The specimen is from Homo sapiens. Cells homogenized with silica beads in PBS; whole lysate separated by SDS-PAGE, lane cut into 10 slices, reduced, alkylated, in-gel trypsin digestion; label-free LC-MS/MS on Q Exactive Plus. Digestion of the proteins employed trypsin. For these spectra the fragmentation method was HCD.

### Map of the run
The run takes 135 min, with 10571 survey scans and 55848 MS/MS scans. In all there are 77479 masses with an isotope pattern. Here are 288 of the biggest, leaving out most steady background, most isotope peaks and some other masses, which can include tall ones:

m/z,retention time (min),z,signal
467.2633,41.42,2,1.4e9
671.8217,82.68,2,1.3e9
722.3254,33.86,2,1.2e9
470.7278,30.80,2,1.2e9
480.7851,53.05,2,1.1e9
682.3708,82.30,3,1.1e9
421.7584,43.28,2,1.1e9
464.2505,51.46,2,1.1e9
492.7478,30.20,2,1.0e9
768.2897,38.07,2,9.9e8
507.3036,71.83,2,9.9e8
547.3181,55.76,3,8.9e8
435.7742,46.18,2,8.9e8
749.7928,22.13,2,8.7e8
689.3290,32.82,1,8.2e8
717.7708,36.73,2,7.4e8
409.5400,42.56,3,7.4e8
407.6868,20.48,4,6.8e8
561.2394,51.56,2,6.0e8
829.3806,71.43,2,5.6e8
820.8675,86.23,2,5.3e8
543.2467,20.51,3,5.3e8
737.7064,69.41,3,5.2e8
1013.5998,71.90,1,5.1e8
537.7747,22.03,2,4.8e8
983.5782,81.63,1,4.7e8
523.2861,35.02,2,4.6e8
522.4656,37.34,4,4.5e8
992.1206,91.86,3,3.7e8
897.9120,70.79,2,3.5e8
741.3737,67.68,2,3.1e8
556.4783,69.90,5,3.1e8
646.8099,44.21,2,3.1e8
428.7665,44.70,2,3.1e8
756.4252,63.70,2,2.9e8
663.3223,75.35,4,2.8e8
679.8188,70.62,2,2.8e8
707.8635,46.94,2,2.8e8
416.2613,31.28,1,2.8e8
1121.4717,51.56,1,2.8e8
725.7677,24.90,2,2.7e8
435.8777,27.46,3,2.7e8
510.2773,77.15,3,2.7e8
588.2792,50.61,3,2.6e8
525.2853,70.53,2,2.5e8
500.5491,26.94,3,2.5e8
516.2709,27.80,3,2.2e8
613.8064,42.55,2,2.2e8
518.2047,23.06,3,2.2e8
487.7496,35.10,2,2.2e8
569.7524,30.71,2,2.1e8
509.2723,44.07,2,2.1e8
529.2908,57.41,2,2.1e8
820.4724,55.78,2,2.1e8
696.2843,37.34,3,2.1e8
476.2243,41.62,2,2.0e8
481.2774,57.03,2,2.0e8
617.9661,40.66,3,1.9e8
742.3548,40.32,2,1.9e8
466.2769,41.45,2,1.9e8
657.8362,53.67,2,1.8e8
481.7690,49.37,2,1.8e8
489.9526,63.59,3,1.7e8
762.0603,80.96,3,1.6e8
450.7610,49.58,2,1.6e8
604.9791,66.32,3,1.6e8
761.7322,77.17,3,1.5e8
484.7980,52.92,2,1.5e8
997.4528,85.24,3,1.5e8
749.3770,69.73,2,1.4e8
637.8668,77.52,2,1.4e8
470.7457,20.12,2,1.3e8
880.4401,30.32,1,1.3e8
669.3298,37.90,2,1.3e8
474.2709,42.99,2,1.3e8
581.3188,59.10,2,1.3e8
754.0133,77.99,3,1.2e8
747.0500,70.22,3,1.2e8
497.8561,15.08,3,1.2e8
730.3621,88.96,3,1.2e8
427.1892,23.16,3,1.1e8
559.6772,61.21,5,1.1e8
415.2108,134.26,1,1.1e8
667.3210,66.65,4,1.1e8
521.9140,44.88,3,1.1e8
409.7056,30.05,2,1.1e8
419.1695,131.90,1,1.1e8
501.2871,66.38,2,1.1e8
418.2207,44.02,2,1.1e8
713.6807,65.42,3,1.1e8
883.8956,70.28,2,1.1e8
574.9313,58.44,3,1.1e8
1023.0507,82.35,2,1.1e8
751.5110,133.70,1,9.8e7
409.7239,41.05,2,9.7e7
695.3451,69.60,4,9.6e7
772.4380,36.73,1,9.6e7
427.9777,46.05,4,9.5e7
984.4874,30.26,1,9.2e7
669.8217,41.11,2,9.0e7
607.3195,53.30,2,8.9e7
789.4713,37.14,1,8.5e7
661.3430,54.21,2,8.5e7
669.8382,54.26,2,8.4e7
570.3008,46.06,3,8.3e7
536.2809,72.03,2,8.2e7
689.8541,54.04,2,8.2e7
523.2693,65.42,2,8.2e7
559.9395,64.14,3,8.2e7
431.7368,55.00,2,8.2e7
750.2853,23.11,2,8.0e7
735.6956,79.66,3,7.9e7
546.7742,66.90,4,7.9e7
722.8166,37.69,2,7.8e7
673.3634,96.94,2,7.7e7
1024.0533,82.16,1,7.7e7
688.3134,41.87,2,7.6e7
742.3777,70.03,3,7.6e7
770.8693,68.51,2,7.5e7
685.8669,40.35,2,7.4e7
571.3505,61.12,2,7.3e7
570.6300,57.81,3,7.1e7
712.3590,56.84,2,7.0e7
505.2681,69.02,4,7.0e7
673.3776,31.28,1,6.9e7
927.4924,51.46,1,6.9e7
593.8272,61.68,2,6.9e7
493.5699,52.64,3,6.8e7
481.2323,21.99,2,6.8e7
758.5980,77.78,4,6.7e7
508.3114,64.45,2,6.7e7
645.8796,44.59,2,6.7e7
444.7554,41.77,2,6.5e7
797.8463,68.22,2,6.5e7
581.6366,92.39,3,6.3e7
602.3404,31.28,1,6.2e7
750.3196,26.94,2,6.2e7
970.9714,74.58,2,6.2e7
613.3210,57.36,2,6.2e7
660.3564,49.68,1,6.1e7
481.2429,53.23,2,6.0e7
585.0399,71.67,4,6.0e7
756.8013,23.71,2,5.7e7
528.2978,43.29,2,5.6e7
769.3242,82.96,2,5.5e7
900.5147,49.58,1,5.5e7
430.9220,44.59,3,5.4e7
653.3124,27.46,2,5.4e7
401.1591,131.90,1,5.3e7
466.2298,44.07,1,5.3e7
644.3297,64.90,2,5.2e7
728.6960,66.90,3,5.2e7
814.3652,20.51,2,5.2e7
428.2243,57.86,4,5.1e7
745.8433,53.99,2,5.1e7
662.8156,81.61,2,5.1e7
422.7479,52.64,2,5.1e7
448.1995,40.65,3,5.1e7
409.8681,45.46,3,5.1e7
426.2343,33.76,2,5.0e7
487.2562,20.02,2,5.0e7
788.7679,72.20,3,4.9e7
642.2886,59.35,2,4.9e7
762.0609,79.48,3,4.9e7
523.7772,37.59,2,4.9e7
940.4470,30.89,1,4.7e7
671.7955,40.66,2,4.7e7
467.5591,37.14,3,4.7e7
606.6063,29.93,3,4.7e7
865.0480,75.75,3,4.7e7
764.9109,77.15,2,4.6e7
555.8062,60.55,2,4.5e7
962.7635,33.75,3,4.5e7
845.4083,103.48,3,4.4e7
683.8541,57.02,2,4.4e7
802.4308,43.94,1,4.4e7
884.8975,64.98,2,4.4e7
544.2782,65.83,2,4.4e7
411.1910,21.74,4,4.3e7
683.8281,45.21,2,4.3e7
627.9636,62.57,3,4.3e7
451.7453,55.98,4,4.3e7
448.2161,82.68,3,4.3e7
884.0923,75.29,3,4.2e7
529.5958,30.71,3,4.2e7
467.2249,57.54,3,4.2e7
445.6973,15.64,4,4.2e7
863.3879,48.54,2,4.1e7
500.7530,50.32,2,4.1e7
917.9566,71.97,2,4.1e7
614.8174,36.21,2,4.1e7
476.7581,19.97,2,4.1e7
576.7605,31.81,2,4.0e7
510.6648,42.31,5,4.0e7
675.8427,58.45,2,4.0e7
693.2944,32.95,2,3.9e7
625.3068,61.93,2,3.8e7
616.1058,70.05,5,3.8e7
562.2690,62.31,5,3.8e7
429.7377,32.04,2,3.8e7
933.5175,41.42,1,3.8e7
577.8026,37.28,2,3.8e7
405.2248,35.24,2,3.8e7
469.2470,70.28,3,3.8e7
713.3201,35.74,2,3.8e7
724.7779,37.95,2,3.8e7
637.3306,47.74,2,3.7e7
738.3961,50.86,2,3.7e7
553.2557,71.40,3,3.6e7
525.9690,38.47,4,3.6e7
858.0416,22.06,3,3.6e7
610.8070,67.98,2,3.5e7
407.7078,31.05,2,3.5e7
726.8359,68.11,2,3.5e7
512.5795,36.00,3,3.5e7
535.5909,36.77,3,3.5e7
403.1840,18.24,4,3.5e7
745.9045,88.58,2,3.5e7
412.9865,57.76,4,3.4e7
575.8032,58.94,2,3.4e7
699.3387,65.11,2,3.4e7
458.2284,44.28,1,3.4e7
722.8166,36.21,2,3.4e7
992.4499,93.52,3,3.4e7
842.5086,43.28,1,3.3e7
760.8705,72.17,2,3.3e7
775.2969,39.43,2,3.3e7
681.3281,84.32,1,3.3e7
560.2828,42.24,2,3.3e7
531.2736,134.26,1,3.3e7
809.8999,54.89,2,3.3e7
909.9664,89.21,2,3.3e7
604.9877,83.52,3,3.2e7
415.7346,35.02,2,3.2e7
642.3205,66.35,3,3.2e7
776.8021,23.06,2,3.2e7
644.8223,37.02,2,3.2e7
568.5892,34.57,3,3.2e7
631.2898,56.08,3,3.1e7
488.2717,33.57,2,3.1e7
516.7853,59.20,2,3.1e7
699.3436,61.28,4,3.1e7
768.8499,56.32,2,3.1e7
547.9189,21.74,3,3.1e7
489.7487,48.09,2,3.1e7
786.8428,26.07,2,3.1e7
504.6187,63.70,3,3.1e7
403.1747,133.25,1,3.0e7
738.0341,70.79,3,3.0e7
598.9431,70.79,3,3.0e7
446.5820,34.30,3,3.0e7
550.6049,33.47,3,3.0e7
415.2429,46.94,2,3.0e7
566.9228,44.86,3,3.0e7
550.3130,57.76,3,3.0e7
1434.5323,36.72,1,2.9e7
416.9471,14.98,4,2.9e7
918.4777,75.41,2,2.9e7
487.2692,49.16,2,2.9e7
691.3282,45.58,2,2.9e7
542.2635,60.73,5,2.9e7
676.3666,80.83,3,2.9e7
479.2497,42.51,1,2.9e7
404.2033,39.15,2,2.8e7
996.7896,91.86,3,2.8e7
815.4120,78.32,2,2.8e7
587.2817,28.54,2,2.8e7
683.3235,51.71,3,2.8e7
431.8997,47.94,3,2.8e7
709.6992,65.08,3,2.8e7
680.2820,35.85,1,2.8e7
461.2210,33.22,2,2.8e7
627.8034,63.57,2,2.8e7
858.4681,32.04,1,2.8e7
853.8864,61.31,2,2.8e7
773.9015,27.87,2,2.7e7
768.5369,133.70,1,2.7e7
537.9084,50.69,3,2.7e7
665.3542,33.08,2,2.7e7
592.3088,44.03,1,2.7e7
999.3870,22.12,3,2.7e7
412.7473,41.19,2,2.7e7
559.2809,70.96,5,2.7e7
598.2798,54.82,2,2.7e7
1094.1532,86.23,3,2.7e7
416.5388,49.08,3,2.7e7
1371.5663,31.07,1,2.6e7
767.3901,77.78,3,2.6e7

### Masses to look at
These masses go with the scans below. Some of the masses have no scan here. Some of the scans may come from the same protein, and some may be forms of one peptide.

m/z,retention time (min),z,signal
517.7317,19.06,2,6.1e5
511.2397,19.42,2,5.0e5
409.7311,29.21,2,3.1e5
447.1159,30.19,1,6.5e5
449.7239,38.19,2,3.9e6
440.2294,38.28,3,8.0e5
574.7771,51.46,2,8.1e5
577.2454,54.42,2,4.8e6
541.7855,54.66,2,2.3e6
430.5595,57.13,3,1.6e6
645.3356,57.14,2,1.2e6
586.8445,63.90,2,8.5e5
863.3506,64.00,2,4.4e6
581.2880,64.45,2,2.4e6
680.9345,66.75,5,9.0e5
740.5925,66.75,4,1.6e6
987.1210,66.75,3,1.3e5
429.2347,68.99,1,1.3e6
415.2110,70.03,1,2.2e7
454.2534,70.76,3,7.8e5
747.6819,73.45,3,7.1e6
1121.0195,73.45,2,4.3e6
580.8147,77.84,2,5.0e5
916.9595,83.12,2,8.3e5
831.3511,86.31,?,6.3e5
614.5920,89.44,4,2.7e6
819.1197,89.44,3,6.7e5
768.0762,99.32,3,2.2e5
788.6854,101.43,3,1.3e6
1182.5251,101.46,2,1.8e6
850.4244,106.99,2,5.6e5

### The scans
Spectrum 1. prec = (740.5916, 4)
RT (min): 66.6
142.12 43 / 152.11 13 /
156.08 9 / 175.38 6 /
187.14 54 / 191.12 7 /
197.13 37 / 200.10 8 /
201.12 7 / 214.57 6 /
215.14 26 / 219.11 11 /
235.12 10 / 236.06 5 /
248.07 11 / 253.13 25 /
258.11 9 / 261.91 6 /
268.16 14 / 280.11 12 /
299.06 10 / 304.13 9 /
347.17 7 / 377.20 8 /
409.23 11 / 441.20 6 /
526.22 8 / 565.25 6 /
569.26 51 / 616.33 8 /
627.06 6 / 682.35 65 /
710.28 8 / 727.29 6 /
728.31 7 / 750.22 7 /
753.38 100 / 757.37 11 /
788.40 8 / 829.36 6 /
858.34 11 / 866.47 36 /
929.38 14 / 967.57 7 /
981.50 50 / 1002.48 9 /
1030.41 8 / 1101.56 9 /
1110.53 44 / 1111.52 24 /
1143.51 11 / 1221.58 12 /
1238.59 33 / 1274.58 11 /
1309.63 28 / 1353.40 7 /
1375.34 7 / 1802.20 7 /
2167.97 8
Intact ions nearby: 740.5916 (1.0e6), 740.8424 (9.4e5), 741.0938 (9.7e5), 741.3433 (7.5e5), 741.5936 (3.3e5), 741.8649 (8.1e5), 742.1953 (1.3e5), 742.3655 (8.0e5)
Fragment matches: 156.08 = y1 +H, 253.13 = y2 +P, 409.23 = y3 +R, 569.26 = y4 +C[Carbamidomethyl], 682.35 = y5 +I, 753.38 = y6 +A, 377.20 = y6^2, 866.47 = y7 +I, 981.50 = y8 +D, 1110.53 = y9 +E, 1238.59 = y10 +Q, 1309.63 = y11 +A, 215.14 = b2 +LT, 1143.51 = b11, 235.12 = y2-H2O, 1221.58 = y10-NH3, 197.13 = b2-H2O, 268.16 = b3-H2O, 187.14 = a2, 191.12 = internal FA-CO, 200.10 = internal AQ, 201.12 = internal LS, 219.11 = internal FA, 248.07 = internal SC[Carbamidomethyl], 258.11 = internal QE, 347.17 = internal FAQ
Best candidate: LTAMATHSESNLSC[Carbamidomethyl]FAQEDIAIC[Carbamidomethyl]RPH (confident, 99%)
Protein: Protein 4.2 (EPB42, P16452)

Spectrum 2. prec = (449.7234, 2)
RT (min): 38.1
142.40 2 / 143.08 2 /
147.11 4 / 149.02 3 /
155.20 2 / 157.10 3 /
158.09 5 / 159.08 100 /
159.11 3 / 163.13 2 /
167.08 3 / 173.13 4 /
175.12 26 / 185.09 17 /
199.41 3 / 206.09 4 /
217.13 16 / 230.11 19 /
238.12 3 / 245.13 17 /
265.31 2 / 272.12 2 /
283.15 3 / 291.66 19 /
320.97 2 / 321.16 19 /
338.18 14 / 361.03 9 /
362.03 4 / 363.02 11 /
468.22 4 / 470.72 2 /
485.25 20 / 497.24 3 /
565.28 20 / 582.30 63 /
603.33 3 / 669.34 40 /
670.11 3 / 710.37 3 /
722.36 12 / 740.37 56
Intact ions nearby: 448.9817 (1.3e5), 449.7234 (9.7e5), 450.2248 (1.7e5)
Fragment matches: 175.12 = y1 +R, 338.18 = y2 +Y, 485.25 = y3 +F, 582.30 = y4 +P, 291.66 = y4^2, 669.34 = y5 +S, 740.37 = y6 +A, 159.08 = b2 +SA, 230.11 = b3 +A, 158.09 = y1-NH3, 321.16 = y2-NH3, 468.22 = y3-NH3, 565.28 = y4-NH3, 283.15 = y4-NH3^2, 722.36 = y6-H2O, 143.08 = internal AA, 157.10 = internal SP-CO, 167.08 = internal SP-H2O, 185.09 = internal SP, 217.13 = internal PF-CO, 245.13 = internal PF
Best candidate: SAASPFYR (confident, 99%)
Protein: Glutamate--cysteine ligase catalytic subunit (GCLC, P48506)

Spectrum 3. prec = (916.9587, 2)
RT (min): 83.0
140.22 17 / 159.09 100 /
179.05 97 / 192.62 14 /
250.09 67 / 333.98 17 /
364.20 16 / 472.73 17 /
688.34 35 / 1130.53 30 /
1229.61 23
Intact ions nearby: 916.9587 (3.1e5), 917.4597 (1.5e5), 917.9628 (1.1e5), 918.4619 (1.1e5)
Fragment matches: 179.05 = y1 +C[Carbamidomethyl], 250.09 = y2 +A, 688.34 = b6, 472.73 = b9^2 +GQA, 1130.53 = b10 +W, 1229.61 = b11 +V, 159.09 = imm. W
Best candidate: GRPVYDGQAWVLAAVAC[Carbamidomethyl] (probable, 90%)
Protein: Protein 4.2 (EPB42, P16452)

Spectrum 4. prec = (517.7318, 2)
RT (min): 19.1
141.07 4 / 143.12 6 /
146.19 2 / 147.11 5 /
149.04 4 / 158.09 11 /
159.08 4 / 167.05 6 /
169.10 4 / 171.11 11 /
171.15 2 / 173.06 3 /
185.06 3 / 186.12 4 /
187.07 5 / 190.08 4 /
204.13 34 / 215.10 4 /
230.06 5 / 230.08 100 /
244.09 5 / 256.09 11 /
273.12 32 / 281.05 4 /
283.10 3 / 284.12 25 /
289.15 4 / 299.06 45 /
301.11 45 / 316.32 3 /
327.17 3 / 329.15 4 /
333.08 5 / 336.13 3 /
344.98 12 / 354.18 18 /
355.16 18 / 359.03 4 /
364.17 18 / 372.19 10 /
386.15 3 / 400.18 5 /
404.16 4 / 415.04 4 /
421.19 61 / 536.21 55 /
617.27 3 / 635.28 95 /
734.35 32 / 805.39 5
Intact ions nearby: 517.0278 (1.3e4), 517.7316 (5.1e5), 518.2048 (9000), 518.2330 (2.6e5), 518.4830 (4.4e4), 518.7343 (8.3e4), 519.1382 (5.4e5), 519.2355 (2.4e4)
Fragment matches: 147.11 = y1 +K, 204.13 = y2 +G, 364.17 = y3 +C[Carbamidomethyl], 421.19 = y4 +G, 536.21 = y5 +D, 635.28 = y6 +V, 734.35 = y7 +V, 805.39 = y8 +A, 230.08 = b3 +GGN[Deamidated], 301.11 = b4 +A, 400.18 = b5 +V, 186.12 = y2-H2O, 404.16 = y4-NH3, 617.27 = y6-H2O, 283.10 = b4-H2O, 273.12 = a4, 372.19 = a5, 143.12 = internal AV-CO, 159.08 = internal N[Deamidated]A-CO, 171.11 = internal AV, 173.06 = internal GN[Deamidated], 187.07 = internal N[Deamidated]A, 215.10 = internal VD, 244.09 = internal GN[Deamidated]A, 333.08 = internal DGC[Carbamidomethyl]
Best candidate: GGN[Deamidated]AVVDGC[Carbamidomethyl]GK (probable, 95%)
Protein: Glutamate--cysteine ligase catalytic subunit (GCLC, P48506)

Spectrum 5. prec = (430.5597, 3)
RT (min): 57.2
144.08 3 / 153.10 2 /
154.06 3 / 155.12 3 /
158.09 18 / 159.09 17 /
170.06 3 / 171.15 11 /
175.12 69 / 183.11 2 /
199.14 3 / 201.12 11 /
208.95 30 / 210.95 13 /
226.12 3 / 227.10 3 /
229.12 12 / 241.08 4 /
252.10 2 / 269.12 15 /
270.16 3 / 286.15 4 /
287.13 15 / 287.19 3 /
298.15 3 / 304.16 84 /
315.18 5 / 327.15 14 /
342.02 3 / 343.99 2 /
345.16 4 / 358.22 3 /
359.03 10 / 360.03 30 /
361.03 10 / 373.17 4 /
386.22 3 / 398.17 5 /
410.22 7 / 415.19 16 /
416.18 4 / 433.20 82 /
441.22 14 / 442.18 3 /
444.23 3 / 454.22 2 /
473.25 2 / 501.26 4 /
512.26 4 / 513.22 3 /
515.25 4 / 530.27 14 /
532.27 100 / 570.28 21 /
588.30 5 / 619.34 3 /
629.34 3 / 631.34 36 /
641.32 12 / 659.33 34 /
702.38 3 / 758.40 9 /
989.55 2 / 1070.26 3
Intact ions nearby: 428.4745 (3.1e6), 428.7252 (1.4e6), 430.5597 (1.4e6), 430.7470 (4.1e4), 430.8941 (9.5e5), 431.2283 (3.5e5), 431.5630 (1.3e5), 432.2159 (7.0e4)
Fragment matches: 175.12 = y1 +R, 304.16 = y2 +E, 433.20 = y3 +E, 532.27 = y4 +V, 631.34 = y5 +V, 702.38 = y6 +A, 315.18 = b2 +KW, 158.09 = b2^2, 501.26 = b3 +W, 588.30 = b4 +S, 659.33 = b5 +A, 758.40 = b6 +V, 286.15 = y2-H2O, 287.13 = y2-NH3, 415.19 = y3-H2O, 416.18 = y3-NH3, 515.25 = y4-NH3, 298.15 = b2-NH3, 570.28 = b4-H2O, 641.32 = b5-H2O, 287.19 = a2, 171.15 = internal VV-CO, 199.14 = internal VV, 201.12 = internal VE-CO, 229.12 = internal VE, 373.17 = internal WW, 444.23 = internal WSAV, 159.09 = imm. W
Best candidate: KWWSAVVEER (confident, 99%)
Protein: Protein 4.2 (EPB42, P16452)

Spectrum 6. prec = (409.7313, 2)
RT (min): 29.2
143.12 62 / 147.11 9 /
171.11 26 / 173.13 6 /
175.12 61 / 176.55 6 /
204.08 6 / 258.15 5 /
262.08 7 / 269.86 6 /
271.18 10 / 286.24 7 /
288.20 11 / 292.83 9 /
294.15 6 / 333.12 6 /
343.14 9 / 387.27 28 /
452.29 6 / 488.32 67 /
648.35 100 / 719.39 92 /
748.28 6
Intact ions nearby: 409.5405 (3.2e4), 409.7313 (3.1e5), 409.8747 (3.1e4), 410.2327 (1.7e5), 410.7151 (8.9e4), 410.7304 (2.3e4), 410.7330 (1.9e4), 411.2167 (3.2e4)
Fragment matches: 175.12 = y1 +R, 288.20 = y2 +L, 387.27 = y3 +V, 488.32 = y4 +T, 648.35 = y5 +C[Carbamidomethyl], 719.39 = y6 +A, 171.11 = b2 +VA, 271.18 = y2-NH3, 143.12 = a2, 262.08 = internal C[Carbamidomethyl]T, 333.12 = internal AC[Carbamidomethyl]T
Best candidate: VAC[Carbamidomethyl]TVLR (confident, 99%)
Protein: Protein 4.2 (EPB42, P16452) (or a close relative)

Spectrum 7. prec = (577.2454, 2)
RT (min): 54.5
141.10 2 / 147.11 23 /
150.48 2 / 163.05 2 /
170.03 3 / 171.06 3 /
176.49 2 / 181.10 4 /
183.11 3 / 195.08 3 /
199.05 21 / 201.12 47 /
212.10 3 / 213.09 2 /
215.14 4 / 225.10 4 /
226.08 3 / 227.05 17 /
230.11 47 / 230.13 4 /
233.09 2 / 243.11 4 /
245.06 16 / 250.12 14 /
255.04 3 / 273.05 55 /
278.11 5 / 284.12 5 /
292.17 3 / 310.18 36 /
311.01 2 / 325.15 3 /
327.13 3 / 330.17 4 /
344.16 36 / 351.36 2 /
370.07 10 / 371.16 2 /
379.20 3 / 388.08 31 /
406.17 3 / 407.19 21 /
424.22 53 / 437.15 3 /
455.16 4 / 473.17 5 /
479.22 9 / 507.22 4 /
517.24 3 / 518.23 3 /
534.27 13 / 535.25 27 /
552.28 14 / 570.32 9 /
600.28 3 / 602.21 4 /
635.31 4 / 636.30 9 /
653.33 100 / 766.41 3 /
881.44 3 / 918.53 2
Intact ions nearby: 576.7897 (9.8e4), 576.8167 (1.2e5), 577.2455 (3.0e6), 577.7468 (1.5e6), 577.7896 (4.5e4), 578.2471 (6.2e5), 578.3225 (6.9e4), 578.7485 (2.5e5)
Fragment matches: 147.11 = y1 +K, 310.18 = y2 +Y, 424.22 = y3 +N, 552.28 = y4 +Q, 653.33 = y5 +T, 766.41 = y6 +I, 881.44 = y7 +D, 273.05 = b2 +C[Pyro-carbamidomethyl]E, 388.08 = b3 +D, 602.21 = b5 +IT, 292.17 = y2-H2O, 407.19 = y3-NH3, 534.27 = y4-H2O, 535.25 = y4-NH3, 635.31 = y5-H2O, 636.30 = y5-NH3, 255.04 = b2-H2O, 370.07 = b3-H2O, 245.06 = a2, 212.10 = internal TQ-H2O, 215.14 = internal IT, 230.11 = internal TQ, 243.11 = internal QN, 250.12 = internal NY-CO, 278.11 = internal NY, 330.17 = internal DIT, 344.16 = internal TQN, 406.17 = internal QNY, 507.22 = internal TQNY
Best candidate: C[Pyro-carbamidomethyl]EDITQNYK (likely, 75%)
Protein: Protein 4.2 (EPB42, P16452), if the peptide is right

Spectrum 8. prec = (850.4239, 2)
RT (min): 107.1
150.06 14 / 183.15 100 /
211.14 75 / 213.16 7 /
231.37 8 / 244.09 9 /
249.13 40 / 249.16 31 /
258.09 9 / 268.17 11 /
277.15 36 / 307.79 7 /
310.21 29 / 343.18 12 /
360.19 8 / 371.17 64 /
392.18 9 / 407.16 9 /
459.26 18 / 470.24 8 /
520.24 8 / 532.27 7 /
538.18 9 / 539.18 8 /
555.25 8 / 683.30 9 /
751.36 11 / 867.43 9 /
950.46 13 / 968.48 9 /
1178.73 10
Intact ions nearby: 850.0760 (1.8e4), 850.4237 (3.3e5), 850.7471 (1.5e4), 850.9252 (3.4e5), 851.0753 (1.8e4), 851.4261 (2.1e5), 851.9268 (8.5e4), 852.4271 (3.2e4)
Fragment matches: 150.06 = y1 +M, 249.13 = y2 +V, 459.26 = y4 +PI, 277.15 = b2 +YL, 555.25 = b4 +YD, 683.30 = b5 +Q, 867.43 = b7 +LA, 968.48 = b8 +T, 950.46 = b8-H2O, 249.16 = a2, 310.21 = internal PIV, 371.17 = internal IC[Carbamidomethyl]P, 392.18 = internal LYD, 407.16 = internal YDQ, 470.24 = internal C[Carbamidomethyl]PIV, 520.24 = internal LYDQ
Best candidate: YLYDQLATIC[Carbamidomethyl]PIVM (confident, 99%)
Protein: Glutamate--cysteine ligase catalytic subunit (GCLC, P48506)

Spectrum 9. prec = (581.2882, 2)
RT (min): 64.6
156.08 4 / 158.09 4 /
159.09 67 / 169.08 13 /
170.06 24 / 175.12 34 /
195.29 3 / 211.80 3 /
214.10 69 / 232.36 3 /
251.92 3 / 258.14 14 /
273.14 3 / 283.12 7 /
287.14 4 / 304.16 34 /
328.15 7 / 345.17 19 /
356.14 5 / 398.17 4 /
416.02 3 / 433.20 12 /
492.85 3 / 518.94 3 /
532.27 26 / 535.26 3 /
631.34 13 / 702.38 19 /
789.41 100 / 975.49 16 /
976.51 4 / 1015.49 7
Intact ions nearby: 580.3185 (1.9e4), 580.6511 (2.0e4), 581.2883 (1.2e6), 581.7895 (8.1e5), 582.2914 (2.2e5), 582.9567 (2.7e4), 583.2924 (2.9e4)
Compared with scan 5, the neutral mass is about 128.10 Da lighter. Recurring here: that scan's y1, y2, y3, y4, y5 and y6.
Fragment matches: 175.12 = y1 +R, 304.16 = y2 +E, 433.20 = y3 +E, 532.27 = y4 +V, 631.34 = y5 +V, 702.38 = y6 +A, 789.41 = y7 +S, 975.49 = y8 +W, 158.09 = y1-NH3, 287.14 = y2-NH3, 345.17 = a2, 258.14 = internal SAV, 159.09 = imm. W
Best candidate: WWSAVVEER (confident, 99%)
Protein: Protein 4.2 (EPB42, P16452)

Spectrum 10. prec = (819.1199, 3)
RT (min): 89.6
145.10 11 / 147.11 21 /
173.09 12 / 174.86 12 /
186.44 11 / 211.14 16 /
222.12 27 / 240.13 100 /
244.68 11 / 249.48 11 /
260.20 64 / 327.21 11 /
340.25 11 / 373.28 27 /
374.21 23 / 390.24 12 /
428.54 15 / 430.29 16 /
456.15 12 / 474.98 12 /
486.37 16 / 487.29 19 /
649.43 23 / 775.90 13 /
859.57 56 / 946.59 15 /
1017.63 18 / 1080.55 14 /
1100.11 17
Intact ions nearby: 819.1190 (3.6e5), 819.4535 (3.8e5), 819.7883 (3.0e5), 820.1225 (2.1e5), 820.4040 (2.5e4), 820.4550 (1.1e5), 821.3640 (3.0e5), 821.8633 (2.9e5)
Fragment matches: 147.11 = y1 +K, 260.20 = y2 +L, 373.28 = y3 +L, 486.37 = y4 +L, 649.43 = y5 +Y, 859.57 = y7 +PL, 430.29 = y7^2, 946.59 = y8 +S, 1017.63 = y9 +A, 240.13 = b2-H2O, 145.10 = internal TA-CO, 173.09 = internal TA, 211.14 = internal PL, 327.21 = internal GIR, 374.21 = internal PLY, 487.29 = internal PLYL
Best candidate: EKDN[Deamidated]GIRPPSLETASPLYLLLK (probable, 90%)
Protein: Protein 4.2 (EPB42, P16452)

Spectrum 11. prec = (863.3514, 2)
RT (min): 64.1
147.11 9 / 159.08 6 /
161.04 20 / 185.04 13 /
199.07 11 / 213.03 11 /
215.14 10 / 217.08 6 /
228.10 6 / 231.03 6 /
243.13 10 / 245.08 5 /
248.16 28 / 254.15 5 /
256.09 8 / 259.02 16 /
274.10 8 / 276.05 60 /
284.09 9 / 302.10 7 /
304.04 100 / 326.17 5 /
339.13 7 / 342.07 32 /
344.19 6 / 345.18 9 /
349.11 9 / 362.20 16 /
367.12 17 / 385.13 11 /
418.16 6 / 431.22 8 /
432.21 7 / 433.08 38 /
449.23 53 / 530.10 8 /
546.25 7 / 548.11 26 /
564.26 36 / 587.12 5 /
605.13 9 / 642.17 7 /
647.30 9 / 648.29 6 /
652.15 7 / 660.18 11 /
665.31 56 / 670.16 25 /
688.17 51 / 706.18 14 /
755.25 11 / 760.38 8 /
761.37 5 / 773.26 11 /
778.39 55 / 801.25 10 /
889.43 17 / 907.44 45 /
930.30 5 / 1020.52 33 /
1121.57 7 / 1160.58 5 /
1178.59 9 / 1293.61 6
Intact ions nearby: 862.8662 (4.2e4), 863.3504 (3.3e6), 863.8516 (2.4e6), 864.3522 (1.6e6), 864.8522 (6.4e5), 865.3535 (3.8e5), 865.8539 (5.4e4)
Fragment matches: no assignments
Best candidate: unidentified

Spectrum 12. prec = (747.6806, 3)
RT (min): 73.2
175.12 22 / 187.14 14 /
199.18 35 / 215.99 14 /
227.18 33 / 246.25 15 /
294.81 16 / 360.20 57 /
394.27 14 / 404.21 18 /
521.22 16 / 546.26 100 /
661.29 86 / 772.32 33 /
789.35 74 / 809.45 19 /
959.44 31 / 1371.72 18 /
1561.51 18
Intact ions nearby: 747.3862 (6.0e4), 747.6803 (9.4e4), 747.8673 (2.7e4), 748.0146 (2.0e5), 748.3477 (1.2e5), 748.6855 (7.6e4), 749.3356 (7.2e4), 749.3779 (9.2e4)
Fragment matches: 175.12 = y1 +R, 360.20 = y3 +GQ, 546.26 = y5 +GE, 661.29 = y6 +N[Deamidated], 789.35 = y7 +Q, 227.18 = b2 +LL, 772.32 = y7-NH3, 199.18 = a2
Best candidate: LLIDEYYNEEGLQN[Deamidated]GEGQR (probable, 90%)
Protein: Protein 4.2 (EPB42, P16452)

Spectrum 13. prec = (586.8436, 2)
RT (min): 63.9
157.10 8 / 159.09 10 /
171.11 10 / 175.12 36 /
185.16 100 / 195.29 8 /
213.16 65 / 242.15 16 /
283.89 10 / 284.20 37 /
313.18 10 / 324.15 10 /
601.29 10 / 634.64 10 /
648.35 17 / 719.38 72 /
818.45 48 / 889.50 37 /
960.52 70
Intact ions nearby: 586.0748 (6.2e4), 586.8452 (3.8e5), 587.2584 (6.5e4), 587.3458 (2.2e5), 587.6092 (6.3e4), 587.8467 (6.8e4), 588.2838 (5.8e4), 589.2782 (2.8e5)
Relative to scan 6, the neutral mass is about 354.22 Da heavier. The peaks in common include that scan's y1, y5 and y6.
Fragment matches: 175.12 = y1 +R, 648.35 = y5, 719.38 = y6 +A, 818.45 = y7 +V, 889.50 = y8 +A, 960.52 = y9 +A, 213.16 = b2 +VL, 284.20 = b3 +A, 185.16 = a2, 171.11 = internal AV, 242.15 = internal AAV
Best candidate: VLAAVAC[Carbamidomethyl]TVLR (confident, 99%)
Protein: Protein 4.2 (EPB42, P16452)

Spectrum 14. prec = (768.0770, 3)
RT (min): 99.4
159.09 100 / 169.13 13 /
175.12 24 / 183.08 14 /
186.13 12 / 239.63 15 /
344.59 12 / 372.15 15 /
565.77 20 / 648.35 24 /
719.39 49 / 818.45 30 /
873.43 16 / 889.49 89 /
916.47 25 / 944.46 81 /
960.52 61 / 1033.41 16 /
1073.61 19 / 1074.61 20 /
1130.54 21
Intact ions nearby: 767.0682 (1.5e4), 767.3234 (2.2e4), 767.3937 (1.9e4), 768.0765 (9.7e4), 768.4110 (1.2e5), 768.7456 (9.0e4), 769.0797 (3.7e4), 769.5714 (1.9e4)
Against scan 3, this peptide measures about 469.31 Da heavier. Shared peaks include that scan's b10. Moved by the same mass: scan 3's y1 to 648.35 (y5 here), y2 to 719.39 (y6 here).
Fragment matches: 175.12 = y1 +R, 648.35 = y5, 719.39 = y6 +A, 818.45 = y7 +V, 889.49 = y8 +A, 960.52 = y9 +A, 1073.61 = y10 +L, 873.43 = b8, 944.46 = b9 +A, 1130.54 = b10 +W, 565.77 = b10^2, 916.47 = a9, 159.09 = imm. W, 1074.61 = y10 isotope
Best candidate: GRPVYDGQAWVLAAVAC[Carbamidomethyl]TVLR (confident, 99%)
Protein: Protein 4.2 (EPB42, P16452)

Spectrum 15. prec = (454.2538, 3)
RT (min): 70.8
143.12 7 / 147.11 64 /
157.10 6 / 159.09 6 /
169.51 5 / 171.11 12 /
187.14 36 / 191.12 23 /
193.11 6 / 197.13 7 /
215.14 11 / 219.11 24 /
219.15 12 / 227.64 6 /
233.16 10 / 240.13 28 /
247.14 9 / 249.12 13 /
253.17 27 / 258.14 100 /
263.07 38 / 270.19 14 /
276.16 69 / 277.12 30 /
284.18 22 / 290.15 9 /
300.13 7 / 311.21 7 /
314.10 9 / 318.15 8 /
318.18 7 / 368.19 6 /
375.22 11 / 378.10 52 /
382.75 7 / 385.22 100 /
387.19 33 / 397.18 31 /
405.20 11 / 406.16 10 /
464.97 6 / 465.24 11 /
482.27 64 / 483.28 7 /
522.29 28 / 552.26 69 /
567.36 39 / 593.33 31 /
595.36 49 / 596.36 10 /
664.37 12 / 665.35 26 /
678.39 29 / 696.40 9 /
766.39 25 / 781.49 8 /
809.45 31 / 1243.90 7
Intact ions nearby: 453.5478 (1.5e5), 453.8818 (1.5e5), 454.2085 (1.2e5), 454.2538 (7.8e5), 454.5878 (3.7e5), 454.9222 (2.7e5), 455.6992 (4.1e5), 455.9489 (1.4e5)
Fragment matches: 147.11 = y1 +K, 276.16 = y2 +E, 405.20 = y3 +E, 552.26 = y4 +F, 665.35 = y5 +L, 766.39 = y6 +T, 270.19 = b2 +IR, 385.22 = b3 +D, 193.11 = b3^2, 482.27 = b4 +P, 595.36 = b5 +L, 696.40 = b6 +T, 258.14 = y2-H2O, 387.19 = y3-H2O, 253.17 = b2-NH3, 368.19 = b3-NH3, 465.24 = b4-NH3, 678.39 = b6-H2O, 567.36 = a5, 187.14 = internal LT-CO, 197.13 = internal LT-H2O, 215.14 = internal LT, 249.12 = internal FE-CO, 277.12 = internal FE, 406.16 = internal FEE
Best candidate: IRDPLTLFEEK (confident, 99%)
Protein: Glutamate--cysteine ligase catalytic subunit (GCLC, P48506)

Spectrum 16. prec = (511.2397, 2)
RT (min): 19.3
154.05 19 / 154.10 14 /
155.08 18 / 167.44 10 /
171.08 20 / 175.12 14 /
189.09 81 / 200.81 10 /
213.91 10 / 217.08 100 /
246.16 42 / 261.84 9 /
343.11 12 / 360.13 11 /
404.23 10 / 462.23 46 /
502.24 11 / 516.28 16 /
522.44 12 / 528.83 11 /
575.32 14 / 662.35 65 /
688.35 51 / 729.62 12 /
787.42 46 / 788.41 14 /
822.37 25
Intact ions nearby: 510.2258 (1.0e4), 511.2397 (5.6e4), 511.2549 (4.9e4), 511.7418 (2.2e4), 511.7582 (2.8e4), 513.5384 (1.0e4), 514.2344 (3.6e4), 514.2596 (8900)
Fragment matches: 175.12 = y1 +R, 246.16 = y2 +A, 462.23 = y4 +SE, 575.32 = y5 +I, 662.35 = y6 +S, 822.37 = y7 +C[Carbamidomethyl], 360.13 = b3 +QAC[Carbamidomethyl], 343.11 = b3-NH3
Best candidate: QAC[Carbamidomethyl]SISEAR (confident, 99%)
Protein: Glutamate--cysteine ligase catalytic subunit (GCLC, P48506)

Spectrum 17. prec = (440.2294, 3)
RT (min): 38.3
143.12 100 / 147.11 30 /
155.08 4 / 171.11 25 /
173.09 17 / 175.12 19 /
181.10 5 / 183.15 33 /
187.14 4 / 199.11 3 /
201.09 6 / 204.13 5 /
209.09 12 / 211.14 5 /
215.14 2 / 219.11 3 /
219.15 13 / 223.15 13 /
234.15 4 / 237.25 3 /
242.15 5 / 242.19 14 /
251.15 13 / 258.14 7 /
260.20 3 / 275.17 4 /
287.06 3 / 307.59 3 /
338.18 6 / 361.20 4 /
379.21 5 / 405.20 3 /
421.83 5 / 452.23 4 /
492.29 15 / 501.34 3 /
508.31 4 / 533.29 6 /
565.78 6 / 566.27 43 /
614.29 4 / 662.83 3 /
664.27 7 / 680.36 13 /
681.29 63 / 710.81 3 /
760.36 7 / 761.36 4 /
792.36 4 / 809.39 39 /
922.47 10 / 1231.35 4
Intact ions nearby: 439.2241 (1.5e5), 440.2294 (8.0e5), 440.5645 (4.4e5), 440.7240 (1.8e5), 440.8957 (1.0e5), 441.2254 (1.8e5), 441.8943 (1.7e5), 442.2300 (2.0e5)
Fragment matches: 175.12 = y1 +R, 338.18 = y2 +Y, 452.23 = y3 +N, 566.27 = y4 +N, 681.29 = y5 +N[Deamidated], 809.39 = y6 +K, 405.20 = y6^2, 922.47 = y7 +L, 171.11 = b2 +GL, 664.27 = y5-NH3, 792.36 = y6-NH3, 565.78 = y9-H2O^2, 143.12 = a2, 183.15 = internal PL-CO, 211.14 = internal PL, 242.19 = internal LK
Best candidate: GLEPLKN[Deamidated]NNYR (probable, 95%)
Protein: Glutamate--cysteine ligase catalytic subunit (GCLC, P48506)

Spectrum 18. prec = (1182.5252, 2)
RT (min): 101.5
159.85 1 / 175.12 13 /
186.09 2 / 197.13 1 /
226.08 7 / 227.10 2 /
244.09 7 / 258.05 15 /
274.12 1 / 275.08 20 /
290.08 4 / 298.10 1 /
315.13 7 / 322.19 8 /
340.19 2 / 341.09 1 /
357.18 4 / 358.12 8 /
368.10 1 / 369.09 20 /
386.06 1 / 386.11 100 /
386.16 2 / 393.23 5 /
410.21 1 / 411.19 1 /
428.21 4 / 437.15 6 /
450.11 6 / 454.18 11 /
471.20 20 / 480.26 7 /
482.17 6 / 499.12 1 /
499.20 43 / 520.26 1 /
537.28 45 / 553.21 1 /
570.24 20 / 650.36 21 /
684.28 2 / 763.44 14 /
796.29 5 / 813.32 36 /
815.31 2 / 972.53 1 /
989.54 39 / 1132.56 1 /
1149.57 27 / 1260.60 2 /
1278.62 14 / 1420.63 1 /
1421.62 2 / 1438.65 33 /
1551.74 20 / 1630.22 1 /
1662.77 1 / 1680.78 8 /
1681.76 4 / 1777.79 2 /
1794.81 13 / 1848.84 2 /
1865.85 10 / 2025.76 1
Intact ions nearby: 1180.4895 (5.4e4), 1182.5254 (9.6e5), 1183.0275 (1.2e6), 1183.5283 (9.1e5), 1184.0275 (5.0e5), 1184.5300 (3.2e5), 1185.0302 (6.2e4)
Fragment matches: 175.12 = y1 +R, 322.19 = y2 +F, 393.23 = y3 +A, 480.26 = y4 +S, 537.28 = y5 +G, 650.36 = y6 +L, 763.44 = y7 +L, 989.54 = y9 +PE, 1149.57 = y10 +C[Carbamidomethyl], 1278.62 = y11 +E, 1438.65 = y12 +C[Carbamidomethyl], 1551.74 = y13 +L, 1680.78 = y14 +E, 1794.81 = y15 +N, 1865.85 = y16 +A, 275.08 = b2 +C[Carbamidomethyl]N, 386.11 = b3 +Q[Ammonia-loss], 499.20 = b4 +I, 570.24 = b5 +A, 684.28 = b6 +N, 813.32 = b7 +E, 520.26 = y5-NH3, 1132.56 = y10-NH3, 1260.60 = y11-H2O, 1420.63 = y12-H2O, 1421.62 = y12-NH3, 1662.77 = y14-H2O, 1777.79 = y15-NH3, 258.05 = b2-NH3, 368.10 = b3-H2O, 369.09 = b3-NH3, 482.17 = b4-NH3, 553.21 = b5-NH3, 796.29 = b7-NH3, 358.12 = a3, 471.20 = a4, 186.09 = internal AN, 226.08 = internal NQ[Ammonia-loss], 227.10 = internal PE, 244.09 = internal NE, 274.12 = internal LC[Carbamidomethyl], 290.08 = internal C[Carbamidomethyl]E, 315.13 = internal ANE, 340.19 = internal PEL, 357.18 = internal NEL, 428.21 = internal IANE, 450.11 = internal C[Carbamidomethyl]EC[Carbamidomethyl]
Best candidate: C[Carbamidomethyl]NQ[Ammonia-loss]IANELC[Carbamidomethyl]EC[Carbamidomethyl]PELLGSAFR (likely, 65%); C[Carbamidomethyl]N[Ammonia-loss]QIANELC[Carbamidomethyl]EC[Carbamidomethyl]PELLGSAFR (unlikely, 10%)
Localization is not certain.
Protein: Glutamate--cysteine ligase catalytic subunit (GCLC, P48506), if the peptide is right

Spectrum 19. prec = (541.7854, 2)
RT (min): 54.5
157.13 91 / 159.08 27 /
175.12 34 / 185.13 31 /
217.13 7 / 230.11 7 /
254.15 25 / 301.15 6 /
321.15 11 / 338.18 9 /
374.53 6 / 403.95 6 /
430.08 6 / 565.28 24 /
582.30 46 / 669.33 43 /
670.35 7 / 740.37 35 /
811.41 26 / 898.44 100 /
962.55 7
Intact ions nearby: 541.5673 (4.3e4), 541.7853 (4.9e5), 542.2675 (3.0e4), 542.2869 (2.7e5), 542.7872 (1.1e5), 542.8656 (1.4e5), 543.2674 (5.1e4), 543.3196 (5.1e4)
Against scan 2, this peptide measures about 184.12 Da heavier. The peaks in common include that scan's y1, y2, y4, y5 and y6.
Fragment matches: 175.12 = y1 +R, 338.18 = y2 +Y, 582.30 = y4 +PF, 669.33 = y5 +S, 740.37 = y6 +A, 811.41 = y7 +A, 898.44 = y8 +S, 185.13 = b2 +AL, 321.15 = y2-NH3, 565.28 = y4-NH3, 254.15 = b3-H2O, 157.13 = a2, 159.08 = internal SA, 230.11 = internal SAA
Best candidate: ALSAASPFYR (confident, 99%)
Protein: Glutamate--cysteine ligase catalytic subunit (GCLC, P48506)

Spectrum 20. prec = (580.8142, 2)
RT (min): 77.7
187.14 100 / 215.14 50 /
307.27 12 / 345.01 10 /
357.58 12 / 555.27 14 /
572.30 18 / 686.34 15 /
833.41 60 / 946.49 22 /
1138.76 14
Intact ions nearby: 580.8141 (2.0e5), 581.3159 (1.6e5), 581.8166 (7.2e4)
Fragment matches: 572.30 = y4, 686.34 = y5 +N, 833.41 = y6 +F, 946.49 = y7 +L, 215.14 = b2 +TL, 555.27 = y4-NH3, 187.14 = a2
Best candidate: TLLFNPWNR (confident, 99%)
Protein: Protein 4.2 (EPB42, P16452)

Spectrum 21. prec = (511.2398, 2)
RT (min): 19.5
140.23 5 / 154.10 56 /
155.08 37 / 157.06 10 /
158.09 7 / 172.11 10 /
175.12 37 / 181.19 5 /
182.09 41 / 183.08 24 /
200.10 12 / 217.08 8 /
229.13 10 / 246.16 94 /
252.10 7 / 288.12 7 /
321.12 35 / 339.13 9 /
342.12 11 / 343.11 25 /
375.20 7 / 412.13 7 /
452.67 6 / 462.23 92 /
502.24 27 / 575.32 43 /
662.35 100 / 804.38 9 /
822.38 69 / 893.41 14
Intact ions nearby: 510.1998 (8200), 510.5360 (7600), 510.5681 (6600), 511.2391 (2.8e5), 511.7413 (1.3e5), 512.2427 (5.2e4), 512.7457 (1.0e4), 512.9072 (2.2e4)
The same precursor as scan 16 and at about the same time. Recurring here: scan 16's y1, y2, y4, y5, y6 and y7.
Fragment matches: 175.12 = y1 +R, 246.16 = y2 +A, 375.20 = y3 +E, 462.23 = y4 +S, 575.32 = y5 +I, 662.35 = y6 +S, 822.38 = y7 +C[Carbamidomethyl], 893.41 = y8 +A, 200.10 = b2 +QA, 158.09 = y1-NH3, 229.13 = y2-NH3, 182.09 = b2-H2O, 183.08 = b2-NH3, 342.12 = b3-H2O, 343.11 = b3-NH3, 172.11 = a2, 502.24 = precursor-H2O^2, 217.08 = internal SE, 288.12 = internal SEA
Best candidate: QAC[Carbamidomethyl]SISEAR (confident, 99%)
Protein: Glutamate--cysteine ligase catalytic subunit (GCLC, P48506)

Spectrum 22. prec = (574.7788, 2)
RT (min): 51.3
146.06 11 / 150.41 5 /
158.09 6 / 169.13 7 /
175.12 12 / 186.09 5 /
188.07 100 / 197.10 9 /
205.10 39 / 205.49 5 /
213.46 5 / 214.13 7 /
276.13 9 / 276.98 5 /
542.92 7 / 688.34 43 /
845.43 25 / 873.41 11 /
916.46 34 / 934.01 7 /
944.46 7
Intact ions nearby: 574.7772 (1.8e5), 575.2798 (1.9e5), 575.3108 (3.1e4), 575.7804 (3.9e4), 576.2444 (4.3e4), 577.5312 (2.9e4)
Fragment matches: 205.10 = y1 +W, 276.13 = y2 +A, 214.13 = b2 +GR, 688.34 = b6, 873.41 = b8 +GQ, 944.46 = b9 +A, 197.10 = b2-NH3, 845.43 = a8, 916.46 = a9
Best candidate: GRPVYDGQAW (probable, 90%)
Protein: Protein 4.2 (EPB42, P16452)

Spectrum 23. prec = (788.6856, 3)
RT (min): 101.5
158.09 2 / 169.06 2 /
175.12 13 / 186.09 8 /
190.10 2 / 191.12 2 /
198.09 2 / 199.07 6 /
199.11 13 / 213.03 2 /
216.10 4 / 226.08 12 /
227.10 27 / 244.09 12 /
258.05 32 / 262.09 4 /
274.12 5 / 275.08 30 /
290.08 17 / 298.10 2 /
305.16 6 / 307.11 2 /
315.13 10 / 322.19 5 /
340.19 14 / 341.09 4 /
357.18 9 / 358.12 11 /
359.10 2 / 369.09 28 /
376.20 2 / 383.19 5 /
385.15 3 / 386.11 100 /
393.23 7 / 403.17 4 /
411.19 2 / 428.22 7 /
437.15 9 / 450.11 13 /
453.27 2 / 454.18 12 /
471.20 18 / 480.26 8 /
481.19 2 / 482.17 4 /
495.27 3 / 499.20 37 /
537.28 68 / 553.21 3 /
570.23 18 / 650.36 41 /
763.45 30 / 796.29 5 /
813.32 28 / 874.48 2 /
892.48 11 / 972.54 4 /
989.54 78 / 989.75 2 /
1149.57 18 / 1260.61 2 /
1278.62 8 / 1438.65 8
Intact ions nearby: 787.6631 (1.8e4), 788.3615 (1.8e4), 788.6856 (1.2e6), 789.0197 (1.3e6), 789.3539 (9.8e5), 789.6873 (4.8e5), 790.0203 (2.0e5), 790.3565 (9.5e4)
Fragment matches: 175.12 = y1 +R, 322.19 = y2 +F, 393.23 = y3 +A, 480.26 = y4 +S, 537.28 = y5 +G, 650.36 = y6 +L, 763.45 = y7 +L, 892.48 = y8 +E, 989.54 = y9 +P, 495.27 = y9^2, 1149.57 = y10 +C[Carbamidomethyl], 1278.62 = y11 +E, 1438.65 = y12 +C[Carbamidomethyl], 275.08 = b2 +C[Carbamidomethyl]N, 386.11 = b3 +Q[Ammonia-loss], 499.20 = b4 +I, 570.23 = b5 +A, 813.32 = b7 +NE, 158.09 = y1-NH3, 305.16 = y2-NH3, 376.20 = y3-NH3, 874.48 = y8-H2O, 1260.61 = y11-H2O, 258.05 = b2-NH3, 369.09 = b3-NH3, 481.19 = b4-H2O, 482.17 = b4-NH3, 553.21 = b5-NH3, 796.29 = b7-NH3, 358.12 = a3, 471.20 = a4, 186.09 = internal AN, 198.09 = internal NQ[Ammonia-loss]-CO, 199.11 = internal PE-CO, 216.10 = internal GSA, 226.08 = internal NQ[Ammonia-loss], 227.10 = internal PE, 244.09 = internal NE, 262.09 = internal C[Carbamidomethyl]E-CO, 274.12 = internal LC[Carbamidomethyl], 290.08 = internal C[Carbamidomethyl]E, 315.13 = internal ANE, 340.19 = internal PEL, 357.18 = internal NEL, 385.15 = internal ELC[Carbamidomethyl]-H2O, 403.17 = internal ELC[Carbamidomethyl], 428.22 = internal IANE, 450.11 = internal C[Carbamidomethyl]EC[Carbamidomethyl], 453.27 = internal PELL
Best candidate: C[Carbamidomethyl]NQ[Ammonia-loss]IANELC[Carbamidomethyl]EC[Carbamidomethyl]PELLGSAFR (possible, 60%); C[Carbamidomethyl]N[Ammonia-loss]QIANELC[Carbamidomethyl]EC[Carbamidomethyl]PELLGSAFR (unlikely, 10%)
Localization is not certain.
Protein: Glutamate--cysteine ligase catalytic subunit (GCLC, P48506), if the peptide is right

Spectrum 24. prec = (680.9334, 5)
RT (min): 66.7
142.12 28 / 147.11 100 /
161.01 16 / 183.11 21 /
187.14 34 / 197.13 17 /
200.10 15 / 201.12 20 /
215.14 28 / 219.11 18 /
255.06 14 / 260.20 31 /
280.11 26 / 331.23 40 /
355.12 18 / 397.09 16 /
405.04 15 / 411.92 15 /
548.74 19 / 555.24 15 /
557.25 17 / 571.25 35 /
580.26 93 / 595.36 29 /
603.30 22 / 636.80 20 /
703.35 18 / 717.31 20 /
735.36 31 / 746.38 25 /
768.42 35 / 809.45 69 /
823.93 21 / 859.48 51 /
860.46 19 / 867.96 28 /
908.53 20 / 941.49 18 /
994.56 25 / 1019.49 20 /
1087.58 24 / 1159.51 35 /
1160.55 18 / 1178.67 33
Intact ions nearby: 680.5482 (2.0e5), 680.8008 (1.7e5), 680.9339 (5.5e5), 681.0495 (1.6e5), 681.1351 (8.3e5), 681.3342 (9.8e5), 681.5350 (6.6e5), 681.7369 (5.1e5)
Fragment matches: 147.11 = y1 +K, 260.20 = y2 +I, 331.23 = y3 +A, 994.56 = y8, 1178.67 = y10 +AI, 768.42 = y13^2 +EDI, 867.96 = y15^2 +AQ, 941.49 = y16^2 +F, 215.14 = b2 +LT, 1159.51 = b11, 580.26 = b11^2, 636.80 = b12^2 +L, 823.93 = y14-NH3^2, 197.13 = b2-H2O, 571.25 = b11-H2O^2, 187.14 = a2, 183.11 = internal LS-H2O, 200.10 = internal AQ, 201.12 = internal LS, 219.11 = internal FA
Best candidate: LTAM[Oxidation]ATHSESNLSC[Carbamidomethyl]FAQEDIAIC[Carbamidomethyl]RPHLAIK (probable, 90%)
Protein: Protein 4.2 (EPB42, P16452)

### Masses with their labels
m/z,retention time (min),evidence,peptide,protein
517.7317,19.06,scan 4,GGN[Deamidated]AVVDGC[Carbamidomethyl]GK,GCLC
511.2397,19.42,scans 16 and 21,QAC[Carbamidomethyl]SISEAR,GCLC
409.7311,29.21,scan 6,VAC[Carbamidomethyl]TVLR,EPB42 (or a close relative)
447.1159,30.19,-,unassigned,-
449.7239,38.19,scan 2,SAASPFYR,GCLC
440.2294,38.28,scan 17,GLEPLKN[Deamidated]NNYR,GCLC
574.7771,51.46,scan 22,GRPVYDGQAW,EPB42
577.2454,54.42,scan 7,C[Pyro-carbamidomethyl]EDITQNYK (uncertain),"EPB42, if the peptide is right"
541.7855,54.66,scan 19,ALSAASPFYR,GCLC
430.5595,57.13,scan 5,KWWSAVVEER,EPB42
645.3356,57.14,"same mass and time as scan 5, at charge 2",KWWSAVVEER,EPB42
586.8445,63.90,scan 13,VLAAVAC[Carbamidomethyl]TVLR,EPB42
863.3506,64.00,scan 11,unassigned,-
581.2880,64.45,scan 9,WWSAVVEER,EPB42
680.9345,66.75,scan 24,LTAM[Oxidation]ATHSESNLSC[Carbamidomethyl]FAQEDIAIC[Carbamidomethyl]RPHLAIK,EPB42
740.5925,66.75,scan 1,LTAMATHSESNLSC[Carbamidomethyl]FAQEDIAIC[Carbamidomethyl]RPH,EPB42
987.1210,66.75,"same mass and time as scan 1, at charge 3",LTAMATHSESNLSC[Carbamidomethyl]FAQEDIAIC[Carbamidomethyl]RPH,EPB42
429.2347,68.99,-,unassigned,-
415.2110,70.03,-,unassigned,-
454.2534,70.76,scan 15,IRDPLTLFEEK,GCLC
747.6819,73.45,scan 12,LLIDEYYNEEGLQN[Deamidated]GEGQR,EPB42
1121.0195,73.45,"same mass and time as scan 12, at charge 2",LLIDEYYNEEGLQN[Deamidated]GEGQR,EPB42
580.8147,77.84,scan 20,TLLFNPWNR,EPB42
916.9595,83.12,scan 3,GRPVYDGQAWVLAAVAC[Carbamidomethyl],EPB42
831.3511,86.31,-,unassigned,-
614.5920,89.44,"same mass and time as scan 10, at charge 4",EKDN[Deamidated]GIRPPSLETASPLYLLLK,EPB42
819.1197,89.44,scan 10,EKDN[Deamidated]GIRPPSLETASPLYLLLK,EPB42
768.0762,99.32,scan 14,GRPVYDGQAWVLAAVAC[Carbamidomethyl]TVLR,EPB42
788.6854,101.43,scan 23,C[Carbamidomethyl]NQ[Ammonia-loss]IANELC[Carbamidomethyl]EC[Carbamidomethyl]PELLGSAFR (uncertain),"GCLC, if the peptide is right"
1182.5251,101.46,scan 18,C[Carbamidomethyl]NQ[Ammonia-loss]IANELC[Carbamidomethyl]EC[Carbamidomethyl]PELLGSAFR (uncertain),"GCLC, if the peptide is right"
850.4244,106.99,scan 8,YLYDQLATIC[Carbamidomethyl]PIVM,GCLC

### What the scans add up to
- Scans 1, 3, 5, 6, 9, 10, 12, 13, 14, 20, 22 and 24: 12 peptides of Protein 4.2 (EPB42, P16452). These scans cover residues 88-97, 135-143, 260-280, 302-320, 459-480 and 564-593 of its 691 residues. 1 of the peptides could also come from a close relative. Scan 7 may belong here too.
- Scans 2, 4, 8, 15, 16, 17, 19 and 21: 7 peptides of Glutamate--cysteine ligase catalytic subunit (GCLC, P48506). These scans cover residues 255-287, 313-323, 376-386 and 493-503 of its 637 residues. Scans 18 and 23 may belong here too.